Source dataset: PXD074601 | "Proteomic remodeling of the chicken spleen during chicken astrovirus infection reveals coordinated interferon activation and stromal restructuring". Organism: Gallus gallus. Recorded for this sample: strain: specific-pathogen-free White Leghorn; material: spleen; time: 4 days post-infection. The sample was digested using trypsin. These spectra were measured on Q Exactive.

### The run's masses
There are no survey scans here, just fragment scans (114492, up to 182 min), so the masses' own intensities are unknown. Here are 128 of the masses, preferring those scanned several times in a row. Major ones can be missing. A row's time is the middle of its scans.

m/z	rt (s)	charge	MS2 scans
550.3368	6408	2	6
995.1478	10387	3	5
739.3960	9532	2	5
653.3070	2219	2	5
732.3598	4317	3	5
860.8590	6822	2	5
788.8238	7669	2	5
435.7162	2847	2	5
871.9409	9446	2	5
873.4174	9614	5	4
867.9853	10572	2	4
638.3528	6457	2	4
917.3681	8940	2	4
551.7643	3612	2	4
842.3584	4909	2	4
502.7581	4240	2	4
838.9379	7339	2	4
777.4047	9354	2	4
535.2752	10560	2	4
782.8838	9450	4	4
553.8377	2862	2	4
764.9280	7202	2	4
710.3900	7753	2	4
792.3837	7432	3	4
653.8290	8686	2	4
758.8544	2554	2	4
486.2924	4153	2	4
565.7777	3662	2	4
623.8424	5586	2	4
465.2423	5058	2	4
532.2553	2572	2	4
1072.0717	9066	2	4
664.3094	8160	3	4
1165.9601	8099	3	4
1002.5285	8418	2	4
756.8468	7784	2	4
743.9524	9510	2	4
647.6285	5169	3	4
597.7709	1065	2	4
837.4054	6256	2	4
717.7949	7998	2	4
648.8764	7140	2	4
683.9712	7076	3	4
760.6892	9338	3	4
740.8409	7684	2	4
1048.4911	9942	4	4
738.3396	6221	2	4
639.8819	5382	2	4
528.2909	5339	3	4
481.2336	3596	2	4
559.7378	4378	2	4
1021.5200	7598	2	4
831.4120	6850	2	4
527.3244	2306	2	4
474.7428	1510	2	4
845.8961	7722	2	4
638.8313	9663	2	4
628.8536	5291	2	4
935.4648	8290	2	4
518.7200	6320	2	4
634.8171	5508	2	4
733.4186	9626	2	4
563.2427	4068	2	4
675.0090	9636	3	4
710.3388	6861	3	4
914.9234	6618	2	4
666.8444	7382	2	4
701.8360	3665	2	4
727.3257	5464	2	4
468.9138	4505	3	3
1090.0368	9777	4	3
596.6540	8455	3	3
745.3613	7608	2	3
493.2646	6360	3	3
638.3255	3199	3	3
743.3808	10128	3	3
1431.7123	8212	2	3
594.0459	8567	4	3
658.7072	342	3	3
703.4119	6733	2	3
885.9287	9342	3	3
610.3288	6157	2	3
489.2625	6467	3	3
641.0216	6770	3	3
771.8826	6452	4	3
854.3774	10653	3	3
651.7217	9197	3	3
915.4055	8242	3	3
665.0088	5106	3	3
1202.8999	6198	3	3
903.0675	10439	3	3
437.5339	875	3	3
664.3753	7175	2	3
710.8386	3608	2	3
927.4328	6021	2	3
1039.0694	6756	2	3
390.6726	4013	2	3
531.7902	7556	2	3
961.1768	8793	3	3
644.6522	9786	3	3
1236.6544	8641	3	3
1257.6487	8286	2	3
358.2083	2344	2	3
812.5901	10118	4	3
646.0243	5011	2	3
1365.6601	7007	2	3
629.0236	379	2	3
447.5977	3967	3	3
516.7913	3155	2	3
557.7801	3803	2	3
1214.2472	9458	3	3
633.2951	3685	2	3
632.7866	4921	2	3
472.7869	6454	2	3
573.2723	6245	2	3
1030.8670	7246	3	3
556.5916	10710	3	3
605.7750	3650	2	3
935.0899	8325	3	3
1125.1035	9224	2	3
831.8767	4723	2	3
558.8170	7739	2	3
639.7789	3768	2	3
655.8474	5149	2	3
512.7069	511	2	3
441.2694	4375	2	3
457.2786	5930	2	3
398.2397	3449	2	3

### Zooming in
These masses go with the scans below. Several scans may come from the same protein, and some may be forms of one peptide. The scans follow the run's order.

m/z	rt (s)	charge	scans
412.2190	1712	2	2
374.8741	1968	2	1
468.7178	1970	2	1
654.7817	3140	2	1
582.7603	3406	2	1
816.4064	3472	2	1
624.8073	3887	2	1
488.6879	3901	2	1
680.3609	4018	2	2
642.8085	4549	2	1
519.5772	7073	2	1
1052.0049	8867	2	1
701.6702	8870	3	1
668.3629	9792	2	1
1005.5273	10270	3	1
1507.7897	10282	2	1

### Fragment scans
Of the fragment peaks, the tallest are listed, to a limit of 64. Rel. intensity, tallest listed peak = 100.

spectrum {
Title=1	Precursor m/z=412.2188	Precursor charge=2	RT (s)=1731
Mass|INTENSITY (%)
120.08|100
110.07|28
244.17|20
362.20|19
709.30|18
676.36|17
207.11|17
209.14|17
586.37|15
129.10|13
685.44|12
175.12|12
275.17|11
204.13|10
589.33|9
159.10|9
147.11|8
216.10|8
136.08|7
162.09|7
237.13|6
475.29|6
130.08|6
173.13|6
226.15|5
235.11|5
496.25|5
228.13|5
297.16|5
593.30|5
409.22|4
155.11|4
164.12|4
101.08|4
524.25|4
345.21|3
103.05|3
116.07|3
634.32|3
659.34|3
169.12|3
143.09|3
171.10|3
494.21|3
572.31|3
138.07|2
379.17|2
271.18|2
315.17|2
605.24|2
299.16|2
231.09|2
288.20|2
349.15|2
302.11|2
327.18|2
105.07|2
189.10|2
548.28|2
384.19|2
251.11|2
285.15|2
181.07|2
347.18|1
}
Assignments: 147.11 -> y1+ +K; 204.13 -> y2+ +G; 275.17 -> y3+ +A; 362.20 -> y4+ +S; 475.29 -> y5+ +I; 589.33 -> y6+ +N; 676.36 -> y7+ +S; 235.11 -> b2+ +FS; 349.15 -> b3+ +N; 572.31 -> y6-NH3+; 659.34 -> y7-NH3+; 207.11 -> a2+; 216.10 -> int SAG; 297.16 -> int SNI-H2O; 315.17 -> int SNI; 120.08 -> Imm-F
Best candidate: FSNISAGK, 99%
Protein: T-complex protein 1 subunit delta (CCT4, A0A8V0Z812)

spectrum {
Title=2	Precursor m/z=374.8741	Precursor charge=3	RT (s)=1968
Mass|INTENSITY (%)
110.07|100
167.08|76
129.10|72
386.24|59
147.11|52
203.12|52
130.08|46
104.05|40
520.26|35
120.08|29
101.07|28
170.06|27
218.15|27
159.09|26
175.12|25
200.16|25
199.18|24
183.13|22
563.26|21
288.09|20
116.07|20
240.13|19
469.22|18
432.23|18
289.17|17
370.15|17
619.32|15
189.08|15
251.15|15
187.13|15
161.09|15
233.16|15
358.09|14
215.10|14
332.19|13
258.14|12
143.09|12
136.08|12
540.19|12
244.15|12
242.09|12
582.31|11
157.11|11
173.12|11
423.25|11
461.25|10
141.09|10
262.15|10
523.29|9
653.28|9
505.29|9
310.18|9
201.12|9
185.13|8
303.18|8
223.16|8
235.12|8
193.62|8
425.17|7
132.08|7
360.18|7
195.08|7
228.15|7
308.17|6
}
Assignments: 147.11 -> y1+ +K; 218.15 -> y2+ +A; 386.24 -> y4+ +PA; 193.62 -> y4++; 523.29 -> y5+ +H; 262.15 -> y5++; 332.19 -> y9+++; 130.08 -> y1-NH3+; 310.18 -> y6-NH3++; 242.09 -> b2-H2O+; 370.15 -> b3-H2O+; 469.22 -> b4-H2O+; 582.31 -> b5-H2O+; 360.18 -> a3+; 240.13 -> int PAA; 104.05 -> Imm-M; 110.07 -> Imm-H
Best candidate: QMQVLHPAAK, 90%
Protein: T-complex protein 1 subunit delta (CCT4, A0A8V0Z812)

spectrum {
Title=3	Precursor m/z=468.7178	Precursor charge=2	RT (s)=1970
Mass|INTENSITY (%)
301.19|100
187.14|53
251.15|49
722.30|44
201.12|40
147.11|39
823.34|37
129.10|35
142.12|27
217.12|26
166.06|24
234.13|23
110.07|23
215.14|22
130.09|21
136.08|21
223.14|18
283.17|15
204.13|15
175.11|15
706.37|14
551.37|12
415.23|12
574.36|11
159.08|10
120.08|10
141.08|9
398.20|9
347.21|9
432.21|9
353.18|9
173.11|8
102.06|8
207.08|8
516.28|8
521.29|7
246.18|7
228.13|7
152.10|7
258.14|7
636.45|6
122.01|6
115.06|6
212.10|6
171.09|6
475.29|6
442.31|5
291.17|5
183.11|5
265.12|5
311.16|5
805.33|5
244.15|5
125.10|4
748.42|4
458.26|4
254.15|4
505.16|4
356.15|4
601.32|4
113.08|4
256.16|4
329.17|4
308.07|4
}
Assignments: 147.11 -> y1+ +K; 204.13 -> y2+ +G; 301.19 -> y3+ +P; 415.23 -> y4+ +N; 516.28 -> y5+ +T; 722.30 -> y7+ +GC(mmts); 823.34 -> y8+ +T; 215.14 -> b2+ +IT; 130.09 -> y1-NH3+; 398.20 -> y4-NH3+; 805.33 -> y8-H2O+; 254.15 -> b3-H2O+; 187.14 -> a2+; 308.07 -> int TGC(mmts)
Best candidate: ITGC(mmts)TNPGK, 99%
Protein: T-complex protein 1 subunit delta (CCT4, A0A8V0Z812)

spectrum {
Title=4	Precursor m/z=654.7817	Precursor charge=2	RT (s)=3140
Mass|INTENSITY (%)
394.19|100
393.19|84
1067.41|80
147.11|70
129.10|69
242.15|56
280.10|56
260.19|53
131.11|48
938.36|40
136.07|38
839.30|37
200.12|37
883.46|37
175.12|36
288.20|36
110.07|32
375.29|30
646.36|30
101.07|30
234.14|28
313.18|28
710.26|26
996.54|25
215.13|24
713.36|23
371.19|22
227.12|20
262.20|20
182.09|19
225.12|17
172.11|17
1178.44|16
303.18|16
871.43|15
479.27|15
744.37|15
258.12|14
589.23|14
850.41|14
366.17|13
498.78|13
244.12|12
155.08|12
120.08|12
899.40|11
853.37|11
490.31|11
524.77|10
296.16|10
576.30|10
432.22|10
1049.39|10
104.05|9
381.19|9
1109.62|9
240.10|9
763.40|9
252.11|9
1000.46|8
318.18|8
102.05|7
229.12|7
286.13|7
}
Assignments: 175.12 -> y1+ +R; 303.18 -> y2+ +Q; 432.22 -> y3+ +E; 710.26 -> y5+ +C(mmts)E; 839.30 -> y6+ +E; 938.36 -> y7+ +V; 1067.41 -> y8+ +E; 242.15 -> b2+ +LQ; 371.19 -> b3+ +E; 1049.39 -> y8-H2O+; 1178.44 -> y9-NH3+; 589.23 -> y9-H2O++; 225.12 -> b2-NH3+
Best candidate: LQEVEC(mmts)EEQR, 99%
Protein: Sorting nexin-1 (SNX1, A0A1L1S0C5)
Looks chimeric with: QAILGIHNEVSK (2+, m/z 654.87): 147.11 -> y1+; 234.14 -> y2+; 576.30 -> y5+; 713.36 -> y6+; 883.46 -> y8+; 996.54 -> y9+

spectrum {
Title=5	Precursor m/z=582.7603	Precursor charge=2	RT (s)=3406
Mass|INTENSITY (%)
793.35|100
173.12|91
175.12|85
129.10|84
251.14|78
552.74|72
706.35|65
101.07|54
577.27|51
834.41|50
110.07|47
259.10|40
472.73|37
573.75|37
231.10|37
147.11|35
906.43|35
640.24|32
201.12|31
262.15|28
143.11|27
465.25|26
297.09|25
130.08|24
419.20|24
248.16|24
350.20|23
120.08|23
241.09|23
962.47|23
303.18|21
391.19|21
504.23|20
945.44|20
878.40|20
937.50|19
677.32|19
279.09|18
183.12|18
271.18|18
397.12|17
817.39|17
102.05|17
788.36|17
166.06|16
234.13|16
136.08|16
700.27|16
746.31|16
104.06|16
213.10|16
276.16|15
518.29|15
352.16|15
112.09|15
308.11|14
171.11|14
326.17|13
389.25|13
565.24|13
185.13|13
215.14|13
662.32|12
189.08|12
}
Assignments: 175.12 -> y1+ +R; 262.15 -> y2+ +S; 391.19 -> y3+ +E; 577.27 -> y4+ +W; 793.35 -> y6+ +SE; 906.43 -> y7+ +I; 231.10 -> a2+; 112.09 -> Imm-R-NH3
Best candidate: EEISEWESR, 99%
Protein: Sorting nexin-1 (SNX1, A0A1L1S0C5)

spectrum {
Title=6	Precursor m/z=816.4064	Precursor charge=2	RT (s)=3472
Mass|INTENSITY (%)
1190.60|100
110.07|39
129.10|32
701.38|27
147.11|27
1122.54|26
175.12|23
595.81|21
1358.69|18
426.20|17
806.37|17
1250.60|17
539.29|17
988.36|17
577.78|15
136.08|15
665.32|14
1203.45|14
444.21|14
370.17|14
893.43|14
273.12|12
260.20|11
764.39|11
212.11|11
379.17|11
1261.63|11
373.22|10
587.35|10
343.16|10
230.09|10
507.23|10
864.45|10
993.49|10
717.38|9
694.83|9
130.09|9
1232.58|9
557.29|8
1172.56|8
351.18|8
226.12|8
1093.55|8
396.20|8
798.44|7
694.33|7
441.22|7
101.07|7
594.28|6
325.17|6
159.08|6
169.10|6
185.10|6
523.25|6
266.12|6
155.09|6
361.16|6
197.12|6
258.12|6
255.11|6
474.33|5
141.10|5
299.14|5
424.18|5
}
Assignments: 175.12 -> y1+ +R; 523.25 -> y5+; 594.28 -> y6+ +A; 665.32 -> y7+ +A; 764.39 -> y8+ +V; 893.43 -> y9+ +E; 1093.55 -> y11+ +SL; 1190.60 -> y12+ +P; 595.81 -> y12++; 1261.63 -> y13+ +A; 1358.69 -> y14+ +P; 273.12 -> b3+ +ASN; 370.17 -> b4+ +P; 441.22 -> b5+ +A; 255.11 -> b3-H2O+; 424.18 -> b5-NH3+; 299.14 -> int SNP
Best candidate: ASNPAPSLEVAASSSSR with an M+1 precursor, 99%
Protein: Sorting nexin-1 (SNX1, A0A1L1S0C5)

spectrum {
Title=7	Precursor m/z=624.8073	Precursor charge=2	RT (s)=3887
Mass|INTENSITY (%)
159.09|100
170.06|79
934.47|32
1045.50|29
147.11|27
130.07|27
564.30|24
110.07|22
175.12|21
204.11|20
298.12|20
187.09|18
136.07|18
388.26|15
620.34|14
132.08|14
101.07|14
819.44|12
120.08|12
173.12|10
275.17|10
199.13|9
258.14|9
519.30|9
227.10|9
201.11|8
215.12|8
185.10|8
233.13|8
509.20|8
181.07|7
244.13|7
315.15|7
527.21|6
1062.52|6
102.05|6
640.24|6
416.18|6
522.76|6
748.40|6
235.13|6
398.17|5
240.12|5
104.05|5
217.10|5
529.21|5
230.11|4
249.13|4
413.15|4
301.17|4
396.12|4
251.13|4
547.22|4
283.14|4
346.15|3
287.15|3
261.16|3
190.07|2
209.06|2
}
Assignments: 275.17 -> y2+ +QK; 388.26 -> y3+ +L; 519.30 -> y4+ +M; 620.34 -> y5+ +T; 748.40 -> y6+ +Q; 819.44 -> y7+ +A; 934.47 -> y8+ +D; 1062.52 -> y9+ +Q; 315.15 -> b2+ +WQ; 258.14 -> y2-NH3+; 1045.50 -> y9-NH3+; 522.76 -> y9-H2O++; 298.12 -> b2-NH3+; 413.15 -> b3-NH3+; 287.15 -> a2+; 416.18 -> int DAQT; 101.07 -> Imm-Q; 104.05 -> Imm-M; 159.09 -> Imm-W
Best candidate: WQDAQTMLQK, 99%
Protein: Sorting nexin-1 (SNX1, A0A1L1S0C5)

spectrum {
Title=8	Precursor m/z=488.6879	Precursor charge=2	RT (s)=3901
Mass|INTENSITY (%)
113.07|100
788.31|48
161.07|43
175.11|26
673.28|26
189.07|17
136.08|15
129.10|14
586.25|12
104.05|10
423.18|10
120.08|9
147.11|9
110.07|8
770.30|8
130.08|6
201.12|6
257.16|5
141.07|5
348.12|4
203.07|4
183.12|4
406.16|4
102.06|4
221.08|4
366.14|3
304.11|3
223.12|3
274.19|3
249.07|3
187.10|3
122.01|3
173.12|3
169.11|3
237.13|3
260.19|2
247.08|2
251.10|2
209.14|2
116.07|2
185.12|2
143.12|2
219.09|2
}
Assignments: 274.19 -> y2+ +VR; 423.18 -> y3+ +C(mmts); 586.25 -> y4+ +Y; 673.28 -> y5+ +S; 788.31 -> y6+ +D; 189.07 -> b2+ +GM; 257.16 -> y2-NH3+; 406.16 -> y3-NH3+; 770.30 -> y6-H2O+; 161.07 -> a2+; 221.08 -> int C(mmts)V-CO; 247.08 -> int MD; 249.07 -> int C(mmts)V; 251.10 -> int SY; 104.05 -> Imm-M; 136.08 -> Imm-Y
Best candidate: GMDSYC(mmts)VR, 99%
Protein: T-complex protein 1 subunit delta (CCT4, A0A8V0Z812)

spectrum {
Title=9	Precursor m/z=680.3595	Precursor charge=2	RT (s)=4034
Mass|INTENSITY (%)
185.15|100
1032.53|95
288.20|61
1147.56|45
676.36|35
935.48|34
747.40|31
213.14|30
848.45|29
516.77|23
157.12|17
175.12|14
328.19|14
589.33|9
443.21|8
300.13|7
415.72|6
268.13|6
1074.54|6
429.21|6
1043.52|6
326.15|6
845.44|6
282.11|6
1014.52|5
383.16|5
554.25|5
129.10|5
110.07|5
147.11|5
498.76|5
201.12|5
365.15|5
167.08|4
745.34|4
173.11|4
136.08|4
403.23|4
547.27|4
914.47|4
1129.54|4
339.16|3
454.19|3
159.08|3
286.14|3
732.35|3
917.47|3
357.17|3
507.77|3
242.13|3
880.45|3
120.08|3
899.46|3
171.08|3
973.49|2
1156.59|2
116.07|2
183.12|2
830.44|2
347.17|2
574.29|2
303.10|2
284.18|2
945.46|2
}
Assignments: 175.12 -> y1+ +R; 288.20 -> y2+ +L; 403.23 -> y3+ +D; 589.33 -> y5+ +SV; 676.36 -> y6+ +S; 747.40 -> y7+ +A; 848.45 -> y8+ +T; 935.48 -> y9+ +S; 1032.53 -> y10+ +P; 516.77 -> y10++; 1147.56 -> y11+ +D; 574.29 -> y11++; 328.19 -> b3+ +VID; 830.44 -> y8-H2O+; 415.72 -> y8-H2O++; 917.47 -> y9-H2O+; 1014.52 -> y10-H2O+; 507.77 -> y10-H2O++; 1129.54 -> y11-H2O+; 268.13 -> int PST-H2O; 286.14 -> int PST
Best candidate: VIDPSTASSVDLR, 99%
Protein: T-complex protein 1 subunit delta (CCT4, A0A8V0Z812)

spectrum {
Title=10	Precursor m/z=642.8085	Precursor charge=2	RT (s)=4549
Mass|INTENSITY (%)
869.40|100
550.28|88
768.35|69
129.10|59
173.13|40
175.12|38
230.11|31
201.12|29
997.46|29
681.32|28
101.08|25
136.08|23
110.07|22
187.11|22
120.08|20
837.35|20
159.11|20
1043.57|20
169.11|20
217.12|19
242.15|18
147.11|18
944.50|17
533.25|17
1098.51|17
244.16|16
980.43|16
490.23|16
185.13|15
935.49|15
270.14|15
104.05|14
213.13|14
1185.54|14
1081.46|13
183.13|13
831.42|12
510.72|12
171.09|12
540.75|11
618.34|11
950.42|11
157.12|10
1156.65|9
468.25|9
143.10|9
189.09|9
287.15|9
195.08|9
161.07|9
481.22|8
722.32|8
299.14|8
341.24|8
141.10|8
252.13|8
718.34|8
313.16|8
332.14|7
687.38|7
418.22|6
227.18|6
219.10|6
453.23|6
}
Assignments: 175.12 -> y1+ +R; 550.28 -> y4+ +PMF; 681.32 -> y5+ +M; 768.35 -> y6+ +S; 869.40 -> y7+ +T; 997.46 -> y8+ +Q; 1098.51 -> y9+ +T; 1185.54 -> y10+ +S; 187.11 -> b2+ +VS; 533.25 -> y4-NH3+; 980.43 -> y8-NH3+; 490.23 -> y8-H2O++; 540.75 -> y9-H2O++; 189.09 -> int ST; 230.11 -> int TQ; 104.05 -> Imm-M; 120.08 -> Imm-F
Best candidate: VSTQTSMPMFR, 99%
Protein: Sorting nexin-1 (SNX1, A0A1L1S0C5)
Looks chimeric with: KLVIIEGDLER (2+, m/z 642.88): 718.34 -> y6+; 831.42 -> y7+; 944.50 -> y8+; 1043.57 -> y9+; 1156.65 -> y10+

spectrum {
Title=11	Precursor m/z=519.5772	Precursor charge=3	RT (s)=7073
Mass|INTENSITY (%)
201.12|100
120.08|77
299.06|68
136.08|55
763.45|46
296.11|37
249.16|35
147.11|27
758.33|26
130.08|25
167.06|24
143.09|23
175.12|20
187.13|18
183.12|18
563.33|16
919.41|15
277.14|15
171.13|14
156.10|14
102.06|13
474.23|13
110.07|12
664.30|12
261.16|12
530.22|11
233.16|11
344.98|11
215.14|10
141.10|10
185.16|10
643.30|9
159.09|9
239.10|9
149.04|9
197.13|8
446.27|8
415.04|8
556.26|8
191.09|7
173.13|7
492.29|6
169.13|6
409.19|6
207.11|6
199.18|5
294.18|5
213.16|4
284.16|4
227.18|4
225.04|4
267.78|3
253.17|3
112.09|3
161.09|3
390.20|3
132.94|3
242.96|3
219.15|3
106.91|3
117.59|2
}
Assignments: 147.11 -> y1+ +K; 296.11 -> y2+ +C(mmts); 409.19 -> y3+ +I; 556.26 -> y4+ +F; 664.30 -> y10++; 643.30 -> b5+; 758.33 -> b6+ +D; 201.12 -> a2+; 390.20 -> int IEF; 530.22 -> int ERED; 102.06 -> Imm-E; 112.09 -> Imm-R-NH3; 120.08 -> Imm-F
Best candidate: DIEREDIEFIC(mmts)K with an M+1 precursor, 99%
Protein: T-complex protein 1 subunit delta (CCT4, A0A8V0Z812)

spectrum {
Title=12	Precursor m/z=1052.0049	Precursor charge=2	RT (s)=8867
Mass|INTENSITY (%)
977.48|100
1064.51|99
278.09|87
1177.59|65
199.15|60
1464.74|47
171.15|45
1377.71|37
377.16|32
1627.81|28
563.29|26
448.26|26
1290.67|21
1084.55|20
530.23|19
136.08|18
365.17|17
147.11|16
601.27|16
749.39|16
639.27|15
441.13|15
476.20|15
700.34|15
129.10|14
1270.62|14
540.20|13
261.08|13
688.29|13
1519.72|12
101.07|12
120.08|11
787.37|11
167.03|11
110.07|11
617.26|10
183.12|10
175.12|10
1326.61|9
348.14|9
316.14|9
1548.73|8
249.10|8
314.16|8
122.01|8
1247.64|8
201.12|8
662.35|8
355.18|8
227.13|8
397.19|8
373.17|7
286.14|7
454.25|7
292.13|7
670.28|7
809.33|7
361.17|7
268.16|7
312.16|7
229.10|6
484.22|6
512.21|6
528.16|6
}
Assignments: 448.26 -> y4+; 563.29 -> y5+ +D; 662.35 -> y6+ +V; 749.39 -> y7+ +S; 977.48 -> y9+ +PM; 1064.51 -> y10+ +S; 1177.59 -> y11+ +L; 1290.67 -> y12+ +L; 1377.71 -> y13+ +S; 1464.74 -> y14+ +S; 1627.81 -> y15+ +Y; 199.15 -> b2+ +VV; 348.14 -> b3+ +C(mmts); 476.20 -> b4+ +Q; 639.27 -> b5+ +Y; 171.15 -> a2+; 229.10 -> int PM; 286.14 -> int VDA; 292.13 -> int QY; 373.17 -> int SVDA; 441.13 -> int C(mmts)QY; 528.16 -> int C(mmts)QYS; 530.23 -> int PMSVD; 540.20 -> int VC(mmts)QY; 101.07 -> Imm-Q; 136.08 -> Imm-Y
Best candidate: VVC(mmts)QYSSLLSPMSVDAVMK, 99%
Protein: T-complex protein 1 subunit delta (CCT4, A0A8V0Z812)

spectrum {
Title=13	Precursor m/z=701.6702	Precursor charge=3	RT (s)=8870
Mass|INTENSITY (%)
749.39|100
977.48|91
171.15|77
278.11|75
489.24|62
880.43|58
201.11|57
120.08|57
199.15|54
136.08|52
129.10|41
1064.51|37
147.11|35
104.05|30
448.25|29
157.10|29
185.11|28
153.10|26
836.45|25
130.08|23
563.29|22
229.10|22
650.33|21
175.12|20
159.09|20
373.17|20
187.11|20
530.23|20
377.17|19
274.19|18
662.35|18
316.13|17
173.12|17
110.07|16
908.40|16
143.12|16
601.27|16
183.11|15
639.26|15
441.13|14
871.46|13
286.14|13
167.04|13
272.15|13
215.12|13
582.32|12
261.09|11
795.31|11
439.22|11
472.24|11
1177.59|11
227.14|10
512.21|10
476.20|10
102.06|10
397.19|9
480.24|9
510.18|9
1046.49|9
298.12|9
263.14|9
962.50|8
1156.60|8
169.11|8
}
Same neutral mass as scan 12, in a different charge state and at about the same time. Shared peaks include scan 12's b5+, y4+, y5+, y6+, y7+, y9+, y10+ and y11+.
Assignments: 147.11 -> y1+ +K; 448.25 -> y4+ +AVM; 563.29 -> y5+ +D; 662.35 -> y6+ +V; 749.39 -> y7+ +S; 880.43 -> y8+ +M; 977.48 -> y9+ +P; 489.24 -> y9++; 1064.51 -> y10+ +S; 1177.59 -> y11+ +L; 199.15 -> b2+ +VV; 476.20 -> b4+ +C(mmts)Q; 639.26 -> b5+ +Y; 480.24 -> y9-H2O++; 1046.49 -> y10-H2O+; 795.31 -> b7-H2O+; 908.40 -> b8-H2O+; 187.11 -> int SV; 229.10 -> int PM; 286.14 -> int VDA; 298.12 -> int SPM-H2O; 316.13 -> int SPM; 373.17 -> int SVDA; 441.13 -> int C(mmts)QY; 530.23 -> int PMSVD; 601.27 -> int PMSVDA; 104.05 -> Imm-M; 136.08 -> Imm-Y
Best candidate: VVC(mmts)QYSSLLSPMSVDAVMK, 99%
Protein: T-complex protein 1 subunit delta (CCT4, A0A8V0Z812)

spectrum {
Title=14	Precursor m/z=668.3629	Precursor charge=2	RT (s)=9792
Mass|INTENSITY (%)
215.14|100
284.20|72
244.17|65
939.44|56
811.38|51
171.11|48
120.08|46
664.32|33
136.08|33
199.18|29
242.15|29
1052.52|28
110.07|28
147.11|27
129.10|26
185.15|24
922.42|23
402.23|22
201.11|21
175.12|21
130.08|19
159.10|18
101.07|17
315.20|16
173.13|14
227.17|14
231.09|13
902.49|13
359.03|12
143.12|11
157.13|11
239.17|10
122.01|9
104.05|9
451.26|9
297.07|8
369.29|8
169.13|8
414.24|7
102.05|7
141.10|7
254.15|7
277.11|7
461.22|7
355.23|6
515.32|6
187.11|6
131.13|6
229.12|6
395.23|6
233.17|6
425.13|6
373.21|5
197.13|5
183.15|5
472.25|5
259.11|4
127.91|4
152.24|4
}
Assignments: 147.11 -> y1+ +K; 244.17 -> y2+ +P; 315.20 -> y3+ +A; 402.23 -> y4+ +S; 515.32 -> y5+ +L; 664.32 -> y6+ +C(mmts); 811.38 -> y7+ +F; 939.44 -> y8+ +Q; 1052.52 -> y9+ +I; 171.11 -> b2+ +IG; 284.20 -> b3+ +L; 129.10 -> y1-H2O+; 922.42 -> y8-NH3+; 461.22 -> y8-H2O++; 143.12 -> a2+; 242.15 -> int IQ; 297.07 -> int FC(mmts); 355.23 -> int LIQ; 425.13 -> int QFC(mmts); 101.07 -> Imm-Q; 120.08 -> Imm-F
Best candidate: IGLIQFC(mmts)LSAPK, 99%
Protein: T-complex protein 1 subunit delta (CCT4, A0A8V0Z812)

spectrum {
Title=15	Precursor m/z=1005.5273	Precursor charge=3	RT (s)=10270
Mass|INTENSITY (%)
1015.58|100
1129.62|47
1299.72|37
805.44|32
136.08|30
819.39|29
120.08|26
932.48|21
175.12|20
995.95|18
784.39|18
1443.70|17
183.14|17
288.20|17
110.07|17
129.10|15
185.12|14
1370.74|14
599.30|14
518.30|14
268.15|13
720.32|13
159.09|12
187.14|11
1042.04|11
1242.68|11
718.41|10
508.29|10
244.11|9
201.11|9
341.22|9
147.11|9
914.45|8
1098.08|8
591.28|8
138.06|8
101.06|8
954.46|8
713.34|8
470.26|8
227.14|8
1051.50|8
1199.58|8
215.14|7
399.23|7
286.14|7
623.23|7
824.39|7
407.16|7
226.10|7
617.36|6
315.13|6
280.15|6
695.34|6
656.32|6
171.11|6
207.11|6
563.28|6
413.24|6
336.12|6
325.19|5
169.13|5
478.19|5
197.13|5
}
Assignments: 175.12 -> y1+ +R; 288.20 -> y2+ +L; 518.30 -> y4+ +TE; 617.36 -> y5+ +V; 718.41 -> y6+ +T; 805.44 -> y7+ +S; 1015.58 -> y9+ +PI; 508.29 -> y9++; 1129.62 -> y10+ +N; 1299.72 -> y12+ +GL; 1042.04 -> y20++; 407.16 -> b4+; 478.19 -> b5+ +A; 591.28 -> b6+ +L; 720.32 -> b7+ +E; 819.39 -> b8+ +V; 932.48 -> b9+ +I; 914.45 -> b9-H2O+; 1199.58 -> b12-H2O+; 207.11 -> a2+; 563.28 -> a6+; 171.11 -> int GL; 286.14 -> int PST; 315.13 -> int AEN; 325.19 -> int LNP; 336.12 -> int YGD; 399.23 -> int IPST; 413.24 -> int ALEV; 470.26 -> int PSTLA; 599.30 -> int PSTLAE; 136.08 -> Imm-Y
Best candidate: AYGDALEVIPSTLAENAGLNPISTVTELR, 99%
Protein: T-complex protein 1 subunit delta (CCT4, A0A8V0Z812)

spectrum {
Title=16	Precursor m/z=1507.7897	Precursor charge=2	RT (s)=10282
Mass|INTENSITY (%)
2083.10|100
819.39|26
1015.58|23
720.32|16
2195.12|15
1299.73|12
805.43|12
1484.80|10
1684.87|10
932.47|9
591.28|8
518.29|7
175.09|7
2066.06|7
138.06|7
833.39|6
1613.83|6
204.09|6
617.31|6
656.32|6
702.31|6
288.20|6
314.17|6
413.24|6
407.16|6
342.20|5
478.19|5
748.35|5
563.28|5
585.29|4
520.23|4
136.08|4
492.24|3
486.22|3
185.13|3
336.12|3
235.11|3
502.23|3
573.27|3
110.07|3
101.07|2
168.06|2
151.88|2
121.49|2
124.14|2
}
Same neutral mass as scan 15, in a different charge state and at about the same time. Recurring here: that scan's b7+, b8+, b9+, y2+, y4+, y7+, y9+ and y12+.
Assignments: 288.20 -> y2+ +LR; 518.29 -> y4+ +TE; 805.43 -> y7+ +STV; 1015.58 -> y9+ +PI; 1299.73 -> y12+ +GLN; 1484.80 -> y14+ +NA; 1613.83 -> y15+ +E; 1684.87 -> y16+ +A; 2083.10 -> y20+; 235.11 -> b2+ +AY; 407.16 -> b4+ +GD; 478.19 -> b5+ +A; 591.28 -> b6+ +L; 720.32 -> b7+ +E; 819.39 -> b8+ +V; 932.47 -> b9+ +I; 2066.06 -> y20-NH3+; 573.27 -> b6-H2O+; 702.31 -> b7-H2O+; 563.28 -> a6+; 185.13 -> int AL; 336.12 -> int YGD; 342.20 -> int LEV; 413.24 -> int ALEV; 136.08 -> Imm-Y
Best candidate: AYGDALEVIPSTLAENAGLNPISTVTELR, 99%
Protein: T-complex protein 1 subunit delta (CCT4, A0A8V0Z812)

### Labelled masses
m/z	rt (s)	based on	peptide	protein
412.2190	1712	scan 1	FSNISAGK	CCT4
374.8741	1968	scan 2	QMQVLHPAAK	CCT4
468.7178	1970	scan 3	ITGC(mmts)TNPGK	CCT4
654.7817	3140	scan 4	LQEVEC(mmts)EEQR	SNX1
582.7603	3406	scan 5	EEISEWESR	SNX1
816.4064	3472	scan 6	ASNPAPSLEVAASSSSR with an M+1 precursor	SNX1
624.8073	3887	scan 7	WQDAQTMLQK	SNX1
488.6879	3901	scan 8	GMDSYC(mmts)VR	CCT4
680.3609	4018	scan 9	VIDPSTASSVDLR	CCT4
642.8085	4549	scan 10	VSTQTSMPMFR	SNX1
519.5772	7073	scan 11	DIEREDIEFIC(mmts)K with an M+1 precursor	CCT4
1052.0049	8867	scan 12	VVC(mmts)QYSSLLSPMSVDAVMK	CCT4
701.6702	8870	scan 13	VVC(mmts)QYSSLLSPMSVDAVMK	CCT4
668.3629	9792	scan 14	IGLIQFC(mmts)LSAPK	CCT4
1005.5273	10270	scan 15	AYGDALEVIPSTLAENAGLNPISTVTELR	CCT4
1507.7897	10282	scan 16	AYGDALEVIPSTLAENAGLNPISTVTELR	CCT4

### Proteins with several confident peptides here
- Scans 1, 2, 3, 8, 9, 11, 12, 13, 14, 15 and 16: 9 peptides of T-complex protein 1 subunit delta (CCT4, A0A8V0Z812). These scans cover residues 32-39, 77-86, 172-203, 243-254, 324-335, 373-381 and 442-478 of its 593 residues.
- Scans 4, 5, 6, 7 and 10: 5 peptides of Sorting nexin-1 (SNX1, A0A1L1S0C5). These scans cover residues 101-117, 159-169, 305-314, 412-421 and 443-451 of its 514 residues.